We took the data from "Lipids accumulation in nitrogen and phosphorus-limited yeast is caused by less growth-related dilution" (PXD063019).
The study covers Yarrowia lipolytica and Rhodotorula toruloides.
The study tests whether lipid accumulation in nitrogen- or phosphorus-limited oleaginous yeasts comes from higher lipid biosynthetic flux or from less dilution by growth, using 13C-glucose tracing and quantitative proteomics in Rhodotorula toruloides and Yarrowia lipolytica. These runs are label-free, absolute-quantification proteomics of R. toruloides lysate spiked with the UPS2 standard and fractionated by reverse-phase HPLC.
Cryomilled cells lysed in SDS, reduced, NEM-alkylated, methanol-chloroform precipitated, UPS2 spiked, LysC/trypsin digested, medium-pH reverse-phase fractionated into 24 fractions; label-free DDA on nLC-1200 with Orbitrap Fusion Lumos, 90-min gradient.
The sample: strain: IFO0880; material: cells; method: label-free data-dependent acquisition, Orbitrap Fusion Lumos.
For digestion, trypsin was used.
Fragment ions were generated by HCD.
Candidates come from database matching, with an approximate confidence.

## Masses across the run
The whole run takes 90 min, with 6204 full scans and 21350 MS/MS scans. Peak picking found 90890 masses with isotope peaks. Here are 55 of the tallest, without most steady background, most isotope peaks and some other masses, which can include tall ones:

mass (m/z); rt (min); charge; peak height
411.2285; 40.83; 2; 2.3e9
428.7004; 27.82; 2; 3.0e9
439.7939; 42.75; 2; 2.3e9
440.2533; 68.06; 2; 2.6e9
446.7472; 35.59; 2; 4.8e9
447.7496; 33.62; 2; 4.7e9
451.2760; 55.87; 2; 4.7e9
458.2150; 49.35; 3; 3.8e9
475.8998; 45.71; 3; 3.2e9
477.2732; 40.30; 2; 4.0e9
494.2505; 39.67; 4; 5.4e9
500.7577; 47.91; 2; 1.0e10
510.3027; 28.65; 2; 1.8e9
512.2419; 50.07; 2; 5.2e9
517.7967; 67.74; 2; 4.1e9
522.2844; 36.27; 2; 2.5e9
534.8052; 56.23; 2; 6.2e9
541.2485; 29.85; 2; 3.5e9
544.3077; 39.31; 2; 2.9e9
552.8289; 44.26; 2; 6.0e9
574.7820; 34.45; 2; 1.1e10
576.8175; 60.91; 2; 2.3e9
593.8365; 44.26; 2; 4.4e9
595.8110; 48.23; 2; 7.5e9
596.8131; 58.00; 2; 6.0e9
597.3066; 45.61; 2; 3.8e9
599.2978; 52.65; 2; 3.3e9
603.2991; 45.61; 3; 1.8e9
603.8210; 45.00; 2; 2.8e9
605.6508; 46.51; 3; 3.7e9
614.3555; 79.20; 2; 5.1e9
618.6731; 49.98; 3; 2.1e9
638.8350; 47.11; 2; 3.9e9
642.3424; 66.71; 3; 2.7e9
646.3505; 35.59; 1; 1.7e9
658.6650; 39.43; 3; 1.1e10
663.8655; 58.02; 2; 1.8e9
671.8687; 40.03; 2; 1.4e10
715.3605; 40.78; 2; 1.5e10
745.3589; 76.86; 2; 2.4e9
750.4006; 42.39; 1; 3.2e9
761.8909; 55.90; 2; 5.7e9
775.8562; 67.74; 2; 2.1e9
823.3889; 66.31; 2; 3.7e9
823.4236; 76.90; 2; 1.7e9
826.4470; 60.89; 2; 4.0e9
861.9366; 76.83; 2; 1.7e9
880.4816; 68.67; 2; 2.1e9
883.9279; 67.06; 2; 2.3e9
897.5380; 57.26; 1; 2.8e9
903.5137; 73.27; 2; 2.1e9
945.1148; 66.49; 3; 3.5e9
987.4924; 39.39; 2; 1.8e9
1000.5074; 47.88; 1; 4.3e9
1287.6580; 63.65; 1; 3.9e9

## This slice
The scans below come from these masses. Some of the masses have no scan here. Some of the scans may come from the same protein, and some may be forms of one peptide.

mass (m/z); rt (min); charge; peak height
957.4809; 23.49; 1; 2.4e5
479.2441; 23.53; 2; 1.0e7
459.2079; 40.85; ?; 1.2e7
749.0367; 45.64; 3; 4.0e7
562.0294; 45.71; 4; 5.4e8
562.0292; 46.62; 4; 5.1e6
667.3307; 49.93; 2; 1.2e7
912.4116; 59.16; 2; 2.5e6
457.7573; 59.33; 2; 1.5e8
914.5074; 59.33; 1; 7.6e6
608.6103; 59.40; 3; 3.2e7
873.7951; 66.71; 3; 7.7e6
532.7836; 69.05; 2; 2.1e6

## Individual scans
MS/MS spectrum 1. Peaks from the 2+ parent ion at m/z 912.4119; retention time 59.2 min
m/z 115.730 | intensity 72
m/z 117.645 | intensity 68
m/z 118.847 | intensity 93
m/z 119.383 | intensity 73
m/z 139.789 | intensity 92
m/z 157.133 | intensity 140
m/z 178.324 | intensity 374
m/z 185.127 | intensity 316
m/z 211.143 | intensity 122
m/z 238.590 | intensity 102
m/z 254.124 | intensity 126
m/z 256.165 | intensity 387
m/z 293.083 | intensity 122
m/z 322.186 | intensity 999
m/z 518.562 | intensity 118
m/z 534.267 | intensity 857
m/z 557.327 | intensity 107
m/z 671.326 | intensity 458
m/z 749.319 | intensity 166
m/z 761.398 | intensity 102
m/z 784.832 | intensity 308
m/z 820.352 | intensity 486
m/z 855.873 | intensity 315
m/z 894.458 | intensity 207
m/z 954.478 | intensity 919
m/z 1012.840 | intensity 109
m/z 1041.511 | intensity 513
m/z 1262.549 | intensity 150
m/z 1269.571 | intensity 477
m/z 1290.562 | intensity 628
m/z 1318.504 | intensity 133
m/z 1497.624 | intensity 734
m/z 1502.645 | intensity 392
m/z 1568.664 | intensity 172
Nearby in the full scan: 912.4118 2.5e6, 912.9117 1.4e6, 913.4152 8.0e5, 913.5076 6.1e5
Assignments: a2 (157.133) | b2 (185.127) | b3 (256.165) | y2 (322.186) | y4 (534.267) | y5 (671.326) | y11 2+ (749.319) | y12 2+ (784.832) | y13 2+ (820.352) | y14 2+ (855.873) | y8 (954.478) | y9 (1041.511) | y10 (1269.571) | b11 (1290.562) | y11 (1497.624) | b13 (1502.645) | y12 (1568.664)
Match: IAAAC(+125.05)C(+125.05)SPSVHPDFR (99%)
Source protein: 3-hydroxyisobutyryl-CoA hydrolase (FGENESH: predicted gene_7.106, A0A0K3CH59)

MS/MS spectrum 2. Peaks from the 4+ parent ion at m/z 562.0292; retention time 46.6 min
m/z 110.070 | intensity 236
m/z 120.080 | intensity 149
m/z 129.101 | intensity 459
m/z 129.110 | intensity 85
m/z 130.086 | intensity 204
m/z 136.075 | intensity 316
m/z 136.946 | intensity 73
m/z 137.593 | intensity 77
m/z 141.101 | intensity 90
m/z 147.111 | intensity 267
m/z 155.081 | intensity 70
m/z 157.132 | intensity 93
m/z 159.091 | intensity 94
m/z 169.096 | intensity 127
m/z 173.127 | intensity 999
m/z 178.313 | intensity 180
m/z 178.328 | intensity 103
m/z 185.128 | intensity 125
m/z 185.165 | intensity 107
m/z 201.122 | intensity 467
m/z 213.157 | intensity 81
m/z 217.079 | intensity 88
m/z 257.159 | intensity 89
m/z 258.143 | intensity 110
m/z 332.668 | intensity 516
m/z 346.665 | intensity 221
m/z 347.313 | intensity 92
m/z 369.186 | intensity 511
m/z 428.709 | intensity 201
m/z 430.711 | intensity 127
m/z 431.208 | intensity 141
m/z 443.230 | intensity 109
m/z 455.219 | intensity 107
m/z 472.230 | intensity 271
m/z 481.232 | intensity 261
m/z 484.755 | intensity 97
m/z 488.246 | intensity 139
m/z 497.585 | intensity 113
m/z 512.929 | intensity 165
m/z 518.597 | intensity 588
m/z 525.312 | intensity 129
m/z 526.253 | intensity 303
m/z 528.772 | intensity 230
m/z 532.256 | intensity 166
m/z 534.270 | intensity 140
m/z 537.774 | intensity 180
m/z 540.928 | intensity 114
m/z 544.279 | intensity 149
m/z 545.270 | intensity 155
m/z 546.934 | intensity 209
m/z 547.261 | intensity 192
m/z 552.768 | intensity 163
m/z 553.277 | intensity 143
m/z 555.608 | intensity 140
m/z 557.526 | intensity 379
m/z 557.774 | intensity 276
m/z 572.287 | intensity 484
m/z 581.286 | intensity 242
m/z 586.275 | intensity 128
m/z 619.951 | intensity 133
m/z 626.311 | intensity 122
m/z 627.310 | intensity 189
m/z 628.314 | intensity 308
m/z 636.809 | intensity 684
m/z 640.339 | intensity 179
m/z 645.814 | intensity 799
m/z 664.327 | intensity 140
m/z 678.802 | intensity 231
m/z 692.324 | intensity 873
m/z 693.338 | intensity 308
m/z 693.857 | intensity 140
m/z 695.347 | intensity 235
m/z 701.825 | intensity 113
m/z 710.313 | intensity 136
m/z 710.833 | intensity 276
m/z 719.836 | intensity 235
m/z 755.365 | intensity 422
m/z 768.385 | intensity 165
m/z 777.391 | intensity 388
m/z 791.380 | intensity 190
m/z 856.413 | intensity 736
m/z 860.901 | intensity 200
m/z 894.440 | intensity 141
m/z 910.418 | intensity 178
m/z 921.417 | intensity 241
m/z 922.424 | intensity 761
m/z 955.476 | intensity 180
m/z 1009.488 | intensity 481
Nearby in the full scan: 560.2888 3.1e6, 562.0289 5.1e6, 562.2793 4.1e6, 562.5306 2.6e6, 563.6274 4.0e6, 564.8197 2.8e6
Assignments: H immonium (110.070) | y1-H2O (129.101) | y1-NH3 (130.086) | PA-CO internal (141.101) | y1 (147.111) | W immonium (159.091) | PA internal (169.096) | LS-CO internal (173.127) | LS internal (201.122) | SE internal (217.079) | y2-H2O (257.159) | y2-NH3 (258.143) | b5 2+ (346.665) | b3 (369.186) | y7 2+ (428.709) | b7 2+ (430.711) | b8-H2O 2+ (472.230) | b8 2+ (481.232) | b13 3+ (497.585) | y14 3+ (518.597) | y4 (525.312) | b9-H2O 2+ (528.772) | b9 2+ (537.774) | precursor-H2O 4+ (557.526) | precursor-NH3 4+ (557.774) | b10-H2O 2+ (572.287) | b10 2+ (581.286) | y10 2+ (586.275) | b16 3+ (619.951) | y16 3+ (626.311) | b11-H2O 2+ (636.809) | y5 (640.339) | b11 2+ (645.814) | a5 (664.327) | b5 (692.324) | y12 2+ (693.338) | b12 2+ (695.347) | y6 (755.365) | y14-H2O 2+ (768.385) | y14 2+ (777.391) | y7 (856.413) | b15 2+ (860.901) | y8 (955.476)
Match: RPDWHPATLSEVTDDHIQK (99%)
Source protein: 3-hydroxyisobutyryl-CoA hydrolase (FGENESH: predicted gene_7.106, A0A0K3CH59)

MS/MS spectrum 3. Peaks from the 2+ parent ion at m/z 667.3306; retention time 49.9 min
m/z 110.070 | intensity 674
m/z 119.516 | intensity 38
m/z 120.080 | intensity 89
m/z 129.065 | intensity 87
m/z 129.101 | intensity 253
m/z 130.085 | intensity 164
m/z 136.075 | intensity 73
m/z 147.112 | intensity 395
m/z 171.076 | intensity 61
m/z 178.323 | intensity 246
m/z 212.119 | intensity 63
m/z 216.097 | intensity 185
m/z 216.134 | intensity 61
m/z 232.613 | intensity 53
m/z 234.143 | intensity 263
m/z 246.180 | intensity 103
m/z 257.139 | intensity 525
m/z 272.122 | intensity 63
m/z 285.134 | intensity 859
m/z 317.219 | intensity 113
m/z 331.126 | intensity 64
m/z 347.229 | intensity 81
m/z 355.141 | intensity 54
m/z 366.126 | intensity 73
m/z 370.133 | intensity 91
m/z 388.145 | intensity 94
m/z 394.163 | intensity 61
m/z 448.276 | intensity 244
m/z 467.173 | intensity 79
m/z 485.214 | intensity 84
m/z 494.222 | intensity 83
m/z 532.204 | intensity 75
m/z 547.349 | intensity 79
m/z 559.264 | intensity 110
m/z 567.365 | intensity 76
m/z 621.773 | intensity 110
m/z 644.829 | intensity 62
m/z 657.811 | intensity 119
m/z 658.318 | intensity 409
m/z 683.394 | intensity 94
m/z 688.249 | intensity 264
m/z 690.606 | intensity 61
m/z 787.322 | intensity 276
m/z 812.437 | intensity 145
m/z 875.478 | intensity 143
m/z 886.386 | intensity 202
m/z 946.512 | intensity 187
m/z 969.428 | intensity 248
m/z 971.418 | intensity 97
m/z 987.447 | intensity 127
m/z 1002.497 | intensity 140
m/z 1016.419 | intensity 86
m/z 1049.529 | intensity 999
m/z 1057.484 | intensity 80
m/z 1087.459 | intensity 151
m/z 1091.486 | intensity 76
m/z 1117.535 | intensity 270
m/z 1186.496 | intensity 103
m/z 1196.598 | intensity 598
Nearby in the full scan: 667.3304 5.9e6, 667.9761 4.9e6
Assignments: H immonium (110.070) | F immonium (120.080) | AG internal (129.065) | y1-H2O (129.101) | y1-NH3 (130.085) | y1 (147.112) | y2-H2O (216.134) | y2 (234.143) | a2 (257.139) | GDV internal (272.122) | b2 (285.134) | y3 (347.229) | b3-H2O (370.133) | b3 (388.145) | b8 2+ (394.163) | y4 (448.276) | b10-H2O 2+ (485.214) | b10 2+ (494.222) | y5 (547.349) | precursor-H2O 2+ (658.318) | b7 (688.249) | b8 (787.322) | y9 (875.478) | b9 (886.386) | y10 (946.512) | b10-H2O (969.428) | b10 (987.447) | y11 (1049.529) | y12 (1196.598)
Match: HFCAGGDVVTLSK (99%)
Source protein: 3-hydroxyisobutyryl-CoA hydrolase (FGENESH: predicted gene_7.106, A0A0K3CH59)

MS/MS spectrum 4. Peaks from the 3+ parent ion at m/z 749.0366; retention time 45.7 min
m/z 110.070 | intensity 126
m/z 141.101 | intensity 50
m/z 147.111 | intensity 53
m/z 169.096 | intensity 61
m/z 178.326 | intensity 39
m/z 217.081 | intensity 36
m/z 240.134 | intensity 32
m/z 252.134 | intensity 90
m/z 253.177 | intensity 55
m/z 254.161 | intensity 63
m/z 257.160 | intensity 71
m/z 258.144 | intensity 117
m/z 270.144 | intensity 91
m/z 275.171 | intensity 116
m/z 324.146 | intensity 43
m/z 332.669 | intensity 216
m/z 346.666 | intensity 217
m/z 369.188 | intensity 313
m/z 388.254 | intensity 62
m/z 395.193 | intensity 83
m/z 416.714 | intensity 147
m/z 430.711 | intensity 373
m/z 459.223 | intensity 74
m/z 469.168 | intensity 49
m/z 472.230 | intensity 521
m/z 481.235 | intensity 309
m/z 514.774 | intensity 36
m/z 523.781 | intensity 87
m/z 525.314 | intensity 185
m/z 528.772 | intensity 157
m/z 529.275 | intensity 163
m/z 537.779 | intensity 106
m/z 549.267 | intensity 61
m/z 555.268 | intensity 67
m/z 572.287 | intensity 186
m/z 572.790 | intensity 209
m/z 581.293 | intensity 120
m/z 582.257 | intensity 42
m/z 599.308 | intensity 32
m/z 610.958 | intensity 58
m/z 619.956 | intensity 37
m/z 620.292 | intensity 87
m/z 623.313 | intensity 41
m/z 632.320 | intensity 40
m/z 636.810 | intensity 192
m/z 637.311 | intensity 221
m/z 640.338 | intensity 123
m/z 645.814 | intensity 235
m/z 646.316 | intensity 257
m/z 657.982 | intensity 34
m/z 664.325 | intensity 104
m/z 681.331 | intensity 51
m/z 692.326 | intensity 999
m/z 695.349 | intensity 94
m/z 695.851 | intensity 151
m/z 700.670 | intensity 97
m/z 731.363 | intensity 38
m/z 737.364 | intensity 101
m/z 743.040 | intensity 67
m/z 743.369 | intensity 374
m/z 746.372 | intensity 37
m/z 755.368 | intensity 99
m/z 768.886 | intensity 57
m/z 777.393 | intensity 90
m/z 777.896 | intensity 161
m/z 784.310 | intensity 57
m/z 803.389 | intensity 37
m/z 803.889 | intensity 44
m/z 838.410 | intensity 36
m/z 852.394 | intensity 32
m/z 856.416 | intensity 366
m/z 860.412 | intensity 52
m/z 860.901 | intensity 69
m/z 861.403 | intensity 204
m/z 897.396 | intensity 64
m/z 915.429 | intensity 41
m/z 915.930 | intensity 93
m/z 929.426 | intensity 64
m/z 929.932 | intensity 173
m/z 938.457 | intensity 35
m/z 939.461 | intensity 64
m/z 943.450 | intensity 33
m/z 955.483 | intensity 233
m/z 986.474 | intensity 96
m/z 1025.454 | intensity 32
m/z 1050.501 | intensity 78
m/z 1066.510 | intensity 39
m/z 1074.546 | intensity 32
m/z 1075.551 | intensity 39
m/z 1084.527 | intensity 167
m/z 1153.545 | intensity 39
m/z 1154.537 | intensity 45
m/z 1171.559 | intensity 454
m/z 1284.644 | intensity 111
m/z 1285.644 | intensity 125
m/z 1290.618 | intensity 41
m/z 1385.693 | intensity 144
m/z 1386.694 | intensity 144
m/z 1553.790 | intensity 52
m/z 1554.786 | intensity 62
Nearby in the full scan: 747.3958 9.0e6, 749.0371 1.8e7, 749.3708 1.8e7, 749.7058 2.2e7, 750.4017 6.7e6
Same neutral mass as scan 2, at another charge. The peaks in common include scan 2's b15 2+, y1, y4, y5, y6, y7, y8 and y14 2+.
Assignments: H immonium (110.070) | PA-CO internal (141.101) | y1 (147.111) | PA internal (169.096) | SE internal (217.081) | PAT-H2O internal (252.134) | b2 (254.161) | y2-H2O (257.160) | y2-NH3 (258.144) | PAT internal (270.144) | y2 (275.171) | WH internal (324.146) | b5 2+ (346.666) | b3 (369.188) | y3 (388.254) | b6 2+ (395.193) | b7 2+ (430.711) | TDDH internal (469.168) | b8-H2O 2+ (472.230) | b8 2+ (481.235) | y4 (525.314) | b9-H2O 2+ (528.772) | b9-H2O 2+ isotope (529.275) | b9 2+ (537.779) | b4 (555.268) | b10-H2O 2+ (572.287) | b10-H2O 2+ isotope (572.790) | b10 2+ (581.293) | y5-NH3 (623.313) | b11-H2O 2+ (636.810) | b11-H2O 2+ isotope (637.311) | y5 (640.338) | b11 2+ (645.814) | b11 2+ isotope (646.316) | b5 (692.326) | b12 2+ (695.349) | b12 2+ isotope (695.851) | y6-H2O (737.364) | precursor-H2O 3+ (743.040) | precursor-NH3 3+ (743.369) | y6 (755.368) | y14-NH3 2+ (768.886) | y14 2+ (777.393) | y14 2+ isotope (777.896) | b14 2+ (803.389) | b14 2+ isotope (803.889) | y7-H2O (838.410) | b15-NH3 2+ (852.394) | y7 (856.416) | b7 (860.412) | b15 2+ (860.901) | b16 2+ (929.426) | y8-NH3 (938.457) | b8-H2O (943.450) | y8 (955.483) | y9-H2O (1066.510) | b9 (1074.546) | b9 isotope (1075.551) | y9 (1084.527) | y10-H2O (1153.545) | y10-NH3 (1154.537) | y10 (1171.559) | y11 (1284.644) | y11 isotope (1285.644) | b11 (1290.618) | y12 (1385.693) | y12 isotope (1386.694) | y14 (1553.790) | y14 isotope (1554.786)
Match: RPDWHPATLSEVTDDHIQK (99%)
Source protein: 3-hydroxyisobutyryl-CoA hydrolase (FGENESH: predicted gene_7.106, A0A0K3CH59)

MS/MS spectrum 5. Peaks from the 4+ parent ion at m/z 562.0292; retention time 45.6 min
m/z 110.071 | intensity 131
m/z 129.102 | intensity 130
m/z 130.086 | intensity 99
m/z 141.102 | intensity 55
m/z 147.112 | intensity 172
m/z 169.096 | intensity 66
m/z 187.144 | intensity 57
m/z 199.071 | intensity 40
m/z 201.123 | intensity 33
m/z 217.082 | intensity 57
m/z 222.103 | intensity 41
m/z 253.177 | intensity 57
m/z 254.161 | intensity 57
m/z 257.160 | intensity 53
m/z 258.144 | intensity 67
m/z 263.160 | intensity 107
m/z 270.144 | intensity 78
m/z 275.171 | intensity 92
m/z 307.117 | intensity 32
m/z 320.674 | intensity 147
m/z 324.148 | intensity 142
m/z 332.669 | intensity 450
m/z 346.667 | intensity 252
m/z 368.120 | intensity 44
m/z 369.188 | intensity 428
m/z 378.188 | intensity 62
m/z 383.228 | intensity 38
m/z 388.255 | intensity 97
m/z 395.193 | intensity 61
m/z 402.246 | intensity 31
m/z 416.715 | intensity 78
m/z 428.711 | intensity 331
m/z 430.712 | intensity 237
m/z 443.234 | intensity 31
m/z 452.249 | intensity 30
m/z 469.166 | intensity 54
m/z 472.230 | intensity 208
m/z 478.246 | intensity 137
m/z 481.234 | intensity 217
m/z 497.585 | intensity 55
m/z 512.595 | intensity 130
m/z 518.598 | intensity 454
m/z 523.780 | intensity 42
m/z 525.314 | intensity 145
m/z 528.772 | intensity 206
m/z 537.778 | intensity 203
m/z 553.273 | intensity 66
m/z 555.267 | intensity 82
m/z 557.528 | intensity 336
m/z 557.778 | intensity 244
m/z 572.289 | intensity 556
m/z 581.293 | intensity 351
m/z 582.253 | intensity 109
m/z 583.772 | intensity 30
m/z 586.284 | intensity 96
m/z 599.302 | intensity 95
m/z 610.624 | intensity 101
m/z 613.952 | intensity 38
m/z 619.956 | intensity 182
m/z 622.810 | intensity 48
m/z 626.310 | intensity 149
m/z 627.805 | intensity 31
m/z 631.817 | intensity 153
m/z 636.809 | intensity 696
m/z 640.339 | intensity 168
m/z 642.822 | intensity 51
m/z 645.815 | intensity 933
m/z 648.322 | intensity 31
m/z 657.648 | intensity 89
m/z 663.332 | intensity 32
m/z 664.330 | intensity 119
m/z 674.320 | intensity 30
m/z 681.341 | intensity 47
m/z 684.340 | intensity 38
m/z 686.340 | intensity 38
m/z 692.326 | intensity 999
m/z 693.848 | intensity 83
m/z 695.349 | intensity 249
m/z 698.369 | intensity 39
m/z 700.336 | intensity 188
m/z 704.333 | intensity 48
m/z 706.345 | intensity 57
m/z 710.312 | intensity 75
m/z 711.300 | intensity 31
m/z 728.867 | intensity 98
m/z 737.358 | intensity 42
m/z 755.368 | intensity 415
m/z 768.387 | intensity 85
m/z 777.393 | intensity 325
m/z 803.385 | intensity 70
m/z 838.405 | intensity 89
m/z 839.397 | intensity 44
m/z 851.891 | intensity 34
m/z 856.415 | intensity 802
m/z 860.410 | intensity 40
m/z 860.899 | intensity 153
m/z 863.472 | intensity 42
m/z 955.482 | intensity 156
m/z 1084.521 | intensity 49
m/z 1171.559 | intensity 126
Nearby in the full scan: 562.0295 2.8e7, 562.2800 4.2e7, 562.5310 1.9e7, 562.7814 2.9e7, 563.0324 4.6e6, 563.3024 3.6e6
The same precursor as scan 2. Shared peaks include scan 2's y6, y7, y7 2+, y8, y10 2+, y14 2+, y14 3+ and y16 3+.
Assignments: H immonium (110.071) | y1-H2O (129.102) | y1-NH3 (130.086) | PA-CO internal (141.102) | y1 (147.112) | PA internal (169.096) | SE-H2O internal (199.071) | LS internal (201.123) | SE internal (217.082) | b2 (254.161) | y2-H2O (257.160) | y2-NH3 (258.144) | y4 2+ (263.160) | PAT internal (270.144) | y2 (275.171) | y5 2+ (320.674) | b5 2+ (346.667) | DDH internal (368.120) | b3 (369.188) | y6 2+ (378.188) | PATL internal (383.228) | y3 (388.255) | b6 2+ (395.193) | y7 2+ (428.711) | b7 2+ (430.712) | TDDH internal (469.166) | b8-H2O 2+ (472.230) | y8 2+ (478.246) | b8 2+ (481.234) | b13 3+ (497.585) | y14 3+ (518.598) | y4 (525.314) | b9-H2O 2+ (528.772) | b9 2+ (537.778) | b4 (555.267) | precursor-H2O 4+ (557.528) | precursor-NH3 4+ (557.778) | b10-H2O 2+ (572.289) | b10 2+ (581.293) | y10 2+ (586.284) | PATLSE internal (599.302) | b16 3+ (619.956) | y16 3+ (626.310) | b11-H2O 2+ (636.809) | y5 (640.339) | y11 2+ (642.822) | b11 2+ (645.815) | b17 3+ (657.648) | a5 (664.330) | b5-H2O (674.320) | y12-H2O 2+ (684.340) | b12-H2O 2+ (686.340) | b5 (692.326) | b12 2+ (695.349) | b18 3+ (700.336) | y13 2+ (728.867) | y6-H2O (737.358) | y6 (755.368) | y14-H2O 2+ (768.387) | y14 2+ (777.393) | b14 2+ (803.385) | y7-H2O (838.405) | y7-NH3 (839.397) | b15-H2O 2+ (851.891) | y7 (856.415) | b7 (860.410) | b15 2+ (860.899) | y8 (955.482) | y9 (1084.521) | y10 (1171.559)
Match: RPDWHPATLSEVTDDHIQK (99%)
Source protein: 3-hydroxyisobutyryl-CoA hydrolase (FGENESH: predicted gene_7.106, A0A0K3CH59)

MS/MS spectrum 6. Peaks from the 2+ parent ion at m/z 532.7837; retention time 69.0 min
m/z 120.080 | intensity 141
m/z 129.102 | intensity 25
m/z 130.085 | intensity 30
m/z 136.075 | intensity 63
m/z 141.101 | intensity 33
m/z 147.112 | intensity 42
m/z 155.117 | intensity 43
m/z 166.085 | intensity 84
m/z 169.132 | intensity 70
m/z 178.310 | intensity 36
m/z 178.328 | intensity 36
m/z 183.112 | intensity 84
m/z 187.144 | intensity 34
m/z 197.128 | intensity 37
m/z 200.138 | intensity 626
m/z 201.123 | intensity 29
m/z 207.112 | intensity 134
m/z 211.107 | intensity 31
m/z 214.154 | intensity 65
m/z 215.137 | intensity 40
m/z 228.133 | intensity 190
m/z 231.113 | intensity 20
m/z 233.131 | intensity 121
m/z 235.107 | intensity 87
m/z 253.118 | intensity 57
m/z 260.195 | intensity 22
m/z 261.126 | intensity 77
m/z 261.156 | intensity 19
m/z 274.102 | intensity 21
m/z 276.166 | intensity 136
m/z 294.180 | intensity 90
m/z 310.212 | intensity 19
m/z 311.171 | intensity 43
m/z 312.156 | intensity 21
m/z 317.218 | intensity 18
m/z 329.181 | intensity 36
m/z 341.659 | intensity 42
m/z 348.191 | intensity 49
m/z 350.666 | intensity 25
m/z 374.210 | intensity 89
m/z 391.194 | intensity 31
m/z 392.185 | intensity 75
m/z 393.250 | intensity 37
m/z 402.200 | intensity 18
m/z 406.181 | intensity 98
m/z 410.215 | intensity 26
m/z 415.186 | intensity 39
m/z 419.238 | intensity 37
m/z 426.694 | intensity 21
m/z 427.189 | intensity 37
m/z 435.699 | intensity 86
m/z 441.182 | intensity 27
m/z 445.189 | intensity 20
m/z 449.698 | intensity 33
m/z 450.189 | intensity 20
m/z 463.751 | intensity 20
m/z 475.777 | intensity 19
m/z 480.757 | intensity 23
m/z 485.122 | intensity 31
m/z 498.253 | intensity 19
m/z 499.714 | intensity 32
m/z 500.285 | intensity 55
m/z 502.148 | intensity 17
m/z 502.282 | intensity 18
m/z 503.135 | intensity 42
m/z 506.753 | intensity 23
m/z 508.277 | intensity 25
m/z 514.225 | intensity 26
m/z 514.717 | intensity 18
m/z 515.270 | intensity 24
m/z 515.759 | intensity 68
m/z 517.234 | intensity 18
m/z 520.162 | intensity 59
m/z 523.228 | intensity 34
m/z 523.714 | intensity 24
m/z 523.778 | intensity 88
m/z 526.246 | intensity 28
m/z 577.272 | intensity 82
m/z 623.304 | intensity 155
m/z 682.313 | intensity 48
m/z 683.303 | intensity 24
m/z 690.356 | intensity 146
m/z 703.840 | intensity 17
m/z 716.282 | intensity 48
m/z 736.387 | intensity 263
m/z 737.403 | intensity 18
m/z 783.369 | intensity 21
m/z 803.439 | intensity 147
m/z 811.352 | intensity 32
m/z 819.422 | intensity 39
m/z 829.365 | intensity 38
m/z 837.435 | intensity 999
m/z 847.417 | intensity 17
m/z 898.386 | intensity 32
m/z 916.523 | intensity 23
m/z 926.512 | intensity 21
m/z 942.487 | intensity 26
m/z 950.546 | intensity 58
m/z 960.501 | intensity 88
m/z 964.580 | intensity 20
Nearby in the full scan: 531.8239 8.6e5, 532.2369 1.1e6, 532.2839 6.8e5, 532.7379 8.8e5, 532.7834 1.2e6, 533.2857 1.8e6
Assignments: F immonium (120.080) | y1-H2O (129.102) | y1-NH3 (130.085) | y1 (147.112) | LT-CO internal (187.144) | LT-H2O internal (197.128) | a2 (200.138) | b2-NH3 (211.107) | LT internal (215.137) | b2 (228.133) | y2 (294.180) | b3-H2O (311.171) | y5 2+ (312.156) | b3 (329.181) | y3 (393.250) | y7-H2O 2+ (410.215) | TIDD internal (445.189) | y4 (508.277) | precursor-H2O 2+ (523.778) | y5 (623.304) | y6 (736.387) | y7-H2O (819.422) | y7 (837.435)
Match: NLTIDDVFK (99%)
Source protein: 3-hydroxyisobutyryl-CoA hydrolase (FGENESH: predicted gene_7.106, A0A0K3CH59)

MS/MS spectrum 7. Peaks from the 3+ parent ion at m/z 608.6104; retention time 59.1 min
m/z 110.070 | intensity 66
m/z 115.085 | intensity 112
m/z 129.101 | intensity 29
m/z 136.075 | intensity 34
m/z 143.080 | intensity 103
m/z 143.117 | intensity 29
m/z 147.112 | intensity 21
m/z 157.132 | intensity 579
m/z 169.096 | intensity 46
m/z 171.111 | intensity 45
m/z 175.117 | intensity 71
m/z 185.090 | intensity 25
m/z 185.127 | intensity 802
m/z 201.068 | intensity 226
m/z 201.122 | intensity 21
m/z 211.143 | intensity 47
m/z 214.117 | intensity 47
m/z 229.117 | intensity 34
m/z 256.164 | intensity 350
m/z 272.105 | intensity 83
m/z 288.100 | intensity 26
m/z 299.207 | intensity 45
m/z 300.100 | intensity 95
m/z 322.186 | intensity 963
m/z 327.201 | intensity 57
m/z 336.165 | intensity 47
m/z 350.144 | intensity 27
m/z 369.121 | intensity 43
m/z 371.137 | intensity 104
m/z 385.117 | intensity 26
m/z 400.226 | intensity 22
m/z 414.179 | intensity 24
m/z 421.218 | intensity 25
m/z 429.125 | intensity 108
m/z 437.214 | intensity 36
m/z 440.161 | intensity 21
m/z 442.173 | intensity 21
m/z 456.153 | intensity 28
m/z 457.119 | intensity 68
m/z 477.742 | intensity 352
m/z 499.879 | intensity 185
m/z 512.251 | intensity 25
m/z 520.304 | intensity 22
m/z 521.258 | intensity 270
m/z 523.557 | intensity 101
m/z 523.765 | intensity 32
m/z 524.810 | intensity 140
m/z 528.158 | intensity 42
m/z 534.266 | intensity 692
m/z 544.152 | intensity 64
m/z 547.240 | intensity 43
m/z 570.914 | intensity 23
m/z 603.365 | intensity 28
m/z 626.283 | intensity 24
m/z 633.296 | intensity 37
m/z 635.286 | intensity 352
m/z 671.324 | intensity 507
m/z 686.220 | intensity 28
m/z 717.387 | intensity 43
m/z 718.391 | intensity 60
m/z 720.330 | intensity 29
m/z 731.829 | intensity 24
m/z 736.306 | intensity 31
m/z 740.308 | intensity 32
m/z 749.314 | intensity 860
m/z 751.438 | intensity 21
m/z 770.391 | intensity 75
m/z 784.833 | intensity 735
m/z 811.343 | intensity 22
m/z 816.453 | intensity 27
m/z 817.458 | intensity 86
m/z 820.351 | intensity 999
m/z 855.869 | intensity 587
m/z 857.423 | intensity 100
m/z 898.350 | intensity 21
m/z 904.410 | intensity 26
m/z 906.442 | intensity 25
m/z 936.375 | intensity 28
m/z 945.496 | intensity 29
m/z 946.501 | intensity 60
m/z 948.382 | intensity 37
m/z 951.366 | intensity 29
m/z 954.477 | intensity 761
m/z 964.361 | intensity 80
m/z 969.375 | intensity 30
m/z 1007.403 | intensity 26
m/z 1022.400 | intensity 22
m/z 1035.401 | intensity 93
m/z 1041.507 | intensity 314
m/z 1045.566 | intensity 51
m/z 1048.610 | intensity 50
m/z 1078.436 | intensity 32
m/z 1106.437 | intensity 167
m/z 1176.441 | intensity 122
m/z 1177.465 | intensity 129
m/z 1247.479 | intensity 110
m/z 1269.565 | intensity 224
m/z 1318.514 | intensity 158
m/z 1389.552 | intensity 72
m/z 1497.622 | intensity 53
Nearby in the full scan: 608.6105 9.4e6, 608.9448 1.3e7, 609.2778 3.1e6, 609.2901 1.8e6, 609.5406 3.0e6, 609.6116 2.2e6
The same neutral mass as scan 1, at another charge and at about the same time. Recurring here: scan 1's y8, y9, y10, y11, y11 2+, y12 2+, y13 2+ and y14 2+.
Assignments: H immonium (110.070) | AA-CO internal (115.085) | AA internal (143.080) | a2 (157.132) | y1 (175.117) | SP internal (185.090) | b2 (185.127) | AAA internal (214.117) | b3 (256.164) | AC(+125.05)-CO internal (272.105) | a4 (299.207) | AC(+125.05) internal (300.100) | y2 (322.186) | b4 (327.201) | y5 2+ (336.165) | HPD internal (350.144) | AAC(+125.05) internal (371.137) | PSVH internal (421.218) | C(+125.05)C(+125.05)-CO internal (429.125) | y3 (437.214) | AAAC(+125.05) internal (442.173) | C(+125.05)C(+125.05) internal (457.119) | y8 2+ (477.742) | y9-H2O 2+ (512.251) | y9 2+ (521.258) | y12 3+ (523.557) | AC(+125.05)C(+125.05) internal (528.158) | y4 (534.266) | C(+125.05)C(+125.05)S internal (544.152) | y13 3+ (547.240) | y14 3+ (570.914) | y10-H2O 2+ (626.283) | PSVHPD internal (633.296) | y10 2+ (635.286) | y5 (671.324) | y11-H2O 2+ (740.308) | y11 2+ (749.314) | y6 (770.391) | y12 2+ (784.833) | y13-H2O 2+ (811.343) | y13 2+ (820.351) | y14 2+ (855.869) | y7 (857.423) | y8 (954.477) | y9 (1041.507) | y10 (1269.565) | y11 (1497.622)
Match: IAAAC(+125.05)C(+125.05)SPSVHPDFR (99%)
Source protein: 3-hydroxyisobutyryl-CoA hydrolase (FGENESH: predicted gene_7.106, A0A0K3CH59)

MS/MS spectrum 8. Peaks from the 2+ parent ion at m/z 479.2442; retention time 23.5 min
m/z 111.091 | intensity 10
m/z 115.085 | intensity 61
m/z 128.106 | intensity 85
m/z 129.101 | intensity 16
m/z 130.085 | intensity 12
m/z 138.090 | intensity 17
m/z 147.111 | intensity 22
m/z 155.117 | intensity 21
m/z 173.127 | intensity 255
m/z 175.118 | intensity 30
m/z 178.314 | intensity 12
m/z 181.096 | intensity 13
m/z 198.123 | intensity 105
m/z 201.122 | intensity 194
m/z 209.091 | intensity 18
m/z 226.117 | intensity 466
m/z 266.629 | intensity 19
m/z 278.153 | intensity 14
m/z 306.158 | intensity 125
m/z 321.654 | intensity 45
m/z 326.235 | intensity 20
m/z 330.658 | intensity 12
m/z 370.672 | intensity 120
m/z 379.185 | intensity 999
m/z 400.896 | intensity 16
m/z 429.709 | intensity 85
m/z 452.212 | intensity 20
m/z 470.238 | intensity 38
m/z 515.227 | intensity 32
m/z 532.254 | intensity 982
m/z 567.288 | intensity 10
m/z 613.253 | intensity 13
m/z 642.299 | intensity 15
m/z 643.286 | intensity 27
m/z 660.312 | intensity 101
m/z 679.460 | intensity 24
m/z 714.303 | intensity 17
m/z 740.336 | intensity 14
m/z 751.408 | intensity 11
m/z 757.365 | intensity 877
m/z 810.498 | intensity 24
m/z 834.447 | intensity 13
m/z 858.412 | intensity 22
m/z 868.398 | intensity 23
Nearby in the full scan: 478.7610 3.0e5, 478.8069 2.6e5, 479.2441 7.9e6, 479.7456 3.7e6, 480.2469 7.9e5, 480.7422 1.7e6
Assignments: a2 (173.127) | y1 (175.118) | PQ-CO internal (198.123) | b2 (201.122) | PQ internal (226.117) | y4 2+ (266.629) | y2 (306.158) | y5-H2O 2+ (321.654) | y5 2+ (330.658) | y6-NH3 2+ (370.672) | y6 2+ (379.185) | y7 2+ (429.709) | PQPE internal (452.212) | precursor-H2O 2+ (470.238) | y4-NH3 (515.227) | y4 (532.254) | y5-H2O (642.299) | y5-NH3 (643.286) | y5 (660.312) | y6-NH3 (740.336) | y6 (757.365) | y7 (858.412)
Match: VTPQPEMR (99%)
Source protein: Uncharacterized protein (FGENESH: predicted gene_14.201, A0A0K3CQR2)

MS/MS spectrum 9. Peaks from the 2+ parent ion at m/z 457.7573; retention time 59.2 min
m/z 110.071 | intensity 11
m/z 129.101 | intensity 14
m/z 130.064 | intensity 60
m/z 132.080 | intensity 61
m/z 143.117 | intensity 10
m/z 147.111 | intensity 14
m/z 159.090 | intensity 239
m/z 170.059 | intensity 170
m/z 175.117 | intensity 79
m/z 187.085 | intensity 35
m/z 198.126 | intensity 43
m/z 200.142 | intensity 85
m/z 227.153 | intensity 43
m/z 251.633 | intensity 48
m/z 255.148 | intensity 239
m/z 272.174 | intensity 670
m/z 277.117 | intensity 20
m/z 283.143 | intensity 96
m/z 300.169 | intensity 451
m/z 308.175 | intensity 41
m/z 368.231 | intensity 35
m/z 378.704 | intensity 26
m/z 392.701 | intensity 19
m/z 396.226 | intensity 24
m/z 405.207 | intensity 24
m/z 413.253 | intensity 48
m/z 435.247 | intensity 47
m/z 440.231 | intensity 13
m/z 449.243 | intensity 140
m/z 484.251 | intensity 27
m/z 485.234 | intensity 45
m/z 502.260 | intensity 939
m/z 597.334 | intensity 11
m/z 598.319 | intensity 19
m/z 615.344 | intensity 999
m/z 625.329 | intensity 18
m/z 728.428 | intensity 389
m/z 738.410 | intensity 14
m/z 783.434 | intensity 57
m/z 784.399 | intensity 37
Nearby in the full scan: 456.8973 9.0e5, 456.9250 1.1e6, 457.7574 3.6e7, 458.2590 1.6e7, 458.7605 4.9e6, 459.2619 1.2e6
Assignments: W immonium (159.090) | y1 (175.117) | y4 2+ (251.633) | a2 (272.174) | b2 (300.169) | y5 2+ (308.175) | y3 (405.207) | b3 (413.253) | precursor-NH3 2+ (449.243) | y4-H2O (484.251) | y4-NH3 (485.234) | y4 (502.260) | y5-H2O (597.334) | y5-NH3 (598.319) | y5 (615.344) | y6 (728.428)
Match: WLLPTER (99%)
Source protein: 3-hydroxyisobutyryl-CoA hydrolase (FGENESH: predicted gene_7.106, A0A0K3CH59)

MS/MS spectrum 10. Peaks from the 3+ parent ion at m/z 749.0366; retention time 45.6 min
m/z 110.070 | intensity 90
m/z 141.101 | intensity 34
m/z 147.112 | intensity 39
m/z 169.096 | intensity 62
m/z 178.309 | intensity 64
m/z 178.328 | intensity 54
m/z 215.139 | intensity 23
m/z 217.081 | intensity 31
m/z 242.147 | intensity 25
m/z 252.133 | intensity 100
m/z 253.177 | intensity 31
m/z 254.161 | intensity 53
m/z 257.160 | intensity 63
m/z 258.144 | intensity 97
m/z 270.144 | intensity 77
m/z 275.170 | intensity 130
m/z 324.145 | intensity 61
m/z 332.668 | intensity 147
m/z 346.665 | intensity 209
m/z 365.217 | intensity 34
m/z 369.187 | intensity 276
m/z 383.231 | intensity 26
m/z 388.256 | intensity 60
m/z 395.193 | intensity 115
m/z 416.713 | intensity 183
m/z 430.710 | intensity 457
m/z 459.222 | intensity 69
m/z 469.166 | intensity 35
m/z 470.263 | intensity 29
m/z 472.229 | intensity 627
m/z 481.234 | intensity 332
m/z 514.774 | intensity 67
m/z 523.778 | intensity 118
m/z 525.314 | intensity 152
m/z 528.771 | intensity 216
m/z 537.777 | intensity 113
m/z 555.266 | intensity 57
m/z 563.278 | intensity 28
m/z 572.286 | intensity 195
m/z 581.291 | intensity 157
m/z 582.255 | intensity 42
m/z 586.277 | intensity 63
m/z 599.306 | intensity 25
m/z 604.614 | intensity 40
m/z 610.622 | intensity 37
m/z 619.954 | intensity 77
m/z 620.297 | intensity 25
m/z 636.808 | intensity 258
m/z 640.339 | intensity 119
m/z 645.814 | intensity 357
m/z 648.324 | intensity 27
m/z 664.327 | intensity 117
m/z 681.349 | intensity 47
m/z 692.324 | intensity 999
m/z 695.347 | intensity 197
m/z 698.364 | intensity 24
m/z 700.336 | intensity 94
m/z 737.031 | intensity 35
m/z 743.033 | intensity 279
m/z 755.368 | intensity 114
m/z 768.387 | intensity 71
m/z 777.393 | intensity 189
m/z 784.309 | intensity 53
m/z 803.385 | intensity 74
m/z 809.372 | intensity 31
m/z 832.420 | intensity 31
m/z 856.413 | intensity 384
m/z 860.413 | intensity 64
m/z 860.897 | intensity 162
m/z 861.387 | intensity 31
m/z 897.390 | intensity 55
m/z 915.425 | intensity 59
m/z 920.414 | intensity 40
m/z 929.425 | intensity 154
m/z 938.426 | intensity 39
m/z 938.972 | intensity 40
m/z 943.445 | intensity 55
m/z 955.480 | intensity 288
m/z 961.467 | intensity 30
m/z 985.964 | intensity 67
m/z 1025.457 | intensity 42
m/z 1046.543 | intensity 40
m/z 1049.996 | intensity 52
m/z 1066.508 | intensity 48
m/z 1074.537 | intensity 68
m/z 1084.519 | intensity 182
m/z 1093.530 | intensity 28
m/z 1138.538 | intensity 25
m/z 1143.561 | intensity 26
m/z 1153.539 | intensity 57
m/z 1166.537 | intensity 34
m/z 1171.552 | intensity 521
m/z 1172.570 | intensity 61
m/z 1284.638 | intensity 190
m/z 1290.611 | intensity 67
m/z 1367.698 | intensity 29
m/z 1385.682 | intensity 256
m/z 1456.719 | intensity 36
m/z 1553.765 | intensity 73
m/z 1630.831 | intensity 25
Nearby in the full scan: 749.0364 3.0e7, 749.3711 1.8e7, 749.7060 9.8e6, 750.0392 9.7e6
Same precursor as scan 4 and at about the same time. Shared peaks include scan 4's y7, y8, y9, y10, y11, y12, y14 and y14 2+.
Assignments: H immonium (110.070) | PA-CO internal (141.101) | y1 (147.112) | PA internal (169.096) | TL internal (215.139) | SE internal (217.081) | IQ internal (242.147) | PAT-H2O internal (252.133) | b2 (254.161) | y2-H2O (257.160) | y2-NH3 (258.144) | PAT internal (270.144) | y2 (275.170) | WH internal (324.145) | b5 2+ (346.665) | b3 (369.187) | y3 (388.256) | b6 2+ (395.193) | b7 2+ (430.710) | TDDH internal (469.166) | PATLS internal (470.263) | b8-H2O 2+ (472.229) | b8 2+ (481.234) | y4 (525.314) | b9-H2O 2+ (528.771) | b9 2+ (537.777) | b4 (555.266) | b10-H2O 2+ (572.286) | b10 2+ (581.291) | y10 2+ (586.277) | PATLSE internal (599.306) | b11-H2O 2+ (636.808) | y5 (640.339) | b11 2+ (645.814) | a5 (664.327) | b5 (692.324) | b12 2+ (695.347) | precursor-H2O 3+ (743.033) | y6 (755.368) | y14-H2O 2+ (768.387) | y14 2+ (777.393) | b14 2+ (803.385) | a7 (832.420) | y7 (856.413) | b7 (860.413) | b15 2+ (860.897) | b16-H2O 2+ (920.414) | b16 2+ (929.425) | b8-H2O (943.445) | y8 (955.480) | b8 (961.467) | b17 2+ (985.964) | a9 (1046.543) | b18 2+ (1049.996) | y9-H2O (1066.508) | b9 (1074.537) | y9 (1084.519) | b10-H2O (1143.561) | y10-H2O (1153.539) | y10 (1171.552) | y11 (1284.638) | b11 (1290.611) | y12 (1385.682) | y13 (1456.719) | y14 (1553.765)
Match: RPDWHPATLSEVTDDHIQK (99%)
Source protein: 3-hydroxyisobutyryl-CoA hydrolase (FGENESH: predicted gene_7.106, A0A0K3CH59)

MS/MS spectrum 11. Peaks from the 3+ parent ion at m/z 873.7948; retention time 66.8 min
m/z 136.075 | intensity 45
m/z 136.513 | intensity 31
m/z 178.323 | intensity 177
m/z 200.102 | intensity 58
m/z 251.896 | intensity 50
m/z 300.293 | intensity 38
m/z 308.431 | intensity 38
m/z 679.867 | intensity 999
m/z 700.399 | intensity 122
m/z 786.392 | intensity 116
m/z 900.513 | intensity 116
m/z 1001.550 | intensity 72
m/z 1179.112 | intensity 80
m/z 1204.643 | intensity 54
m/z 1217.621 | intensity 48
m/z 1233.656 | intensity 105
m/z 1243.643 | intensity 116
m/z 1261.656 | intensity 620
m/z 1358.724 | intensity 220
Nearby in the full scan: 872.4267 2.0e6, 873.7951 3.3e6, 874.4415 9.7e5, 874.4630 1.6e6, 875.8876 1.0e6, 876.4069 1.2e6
Assignments: Y immonium (136.075) | b13 2+ (679.867) | y6 (700.399) | y8 (900.513) | y9 (1001.550) | a12 (1233.656) | b12-H2O (1243.643) | b12 (1261.656) | b13 (1358.724)
Match: IQYRPVSAASSTPPYTSIPDVITR (60%)
Source protein: RHTO0S08e02542g1_1 (RHTO0S_08e02542g, A0A061B167), if the peptide is right

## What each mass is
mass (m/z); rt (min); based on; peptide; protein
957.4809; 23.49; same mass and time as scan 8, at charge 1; VTPQPEMR; Uncharacterized protein (A0A0K3CQR2)
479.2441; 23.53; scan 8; VTPQPEMR; Uncharacterized protein (A0A0K3CQR2)
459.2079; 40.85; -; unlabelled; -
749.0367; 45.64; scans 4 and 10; RPDWHPATLSEVTDDHIQK; 3-hydroxyisobutyryl-CoA hydrolase (A0A0K3CH59)
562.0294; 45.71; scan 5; RPDWHPATLSEVTDDHIQK; 3-hydroxyisobutyryl-CoA hydrolase (A0A0K3CH59)
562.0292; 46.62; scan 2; RPDWHPATLSEVTDDHIQK; 3-hydroxyisobutyryl-CoA hydrolase (A0A0K3CH59)
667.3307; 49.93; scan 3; HFCAGGDVVTLSK; 3-hydroxyisobutyryl-CoA hydrolase (A0A0K3CH59)
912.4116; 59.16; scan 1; IAAAC(+125.05)C(+125.05)SPSVHPDFR; 3-hydroxyisobutyryl-CoA hydrolase (A0A0K3CH59)
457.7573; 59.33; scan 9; WLLPTER; 3-hydroxyisobutyryl-CoA hydrolase (A0A0K3CH59)
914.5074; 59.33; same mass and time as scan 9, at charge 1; WLLPTER; 3-hydroxyisobutyryl-CoA hydrolase (A0A0K3CH59)
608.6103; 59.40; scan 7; IAAAC(+125.05)C(+125.05)SPSVHPDFR; 3-hydroxyisobutyryl-CoA hydrolase (A0A0K3CH59)
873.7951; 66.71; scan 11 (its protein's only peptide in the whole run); IQYRPVSAASSTPPYTSIPDVITR (uncertain); RHTO0S08e02542g1_1 (A0A061B167), if the peptide is right (rests on one peptide)
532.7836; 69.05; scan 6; NLTIDDVFK; 3-hydroxyisobutyryl-CoA hydrolase (A0A0K3CH59)

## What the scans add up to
- Scans 1, 2, 3, 4, 5, 6, 7, 9 and 10: 5 peptides of 3-hydroxyisobutyryl-CoA hydrolase (FGENESH: predicted gene_7.106, A0A0K3CH59). These scans cover residues 108-120, 372-380, 385-399, 416-434 and 474-480 of its 541 residues.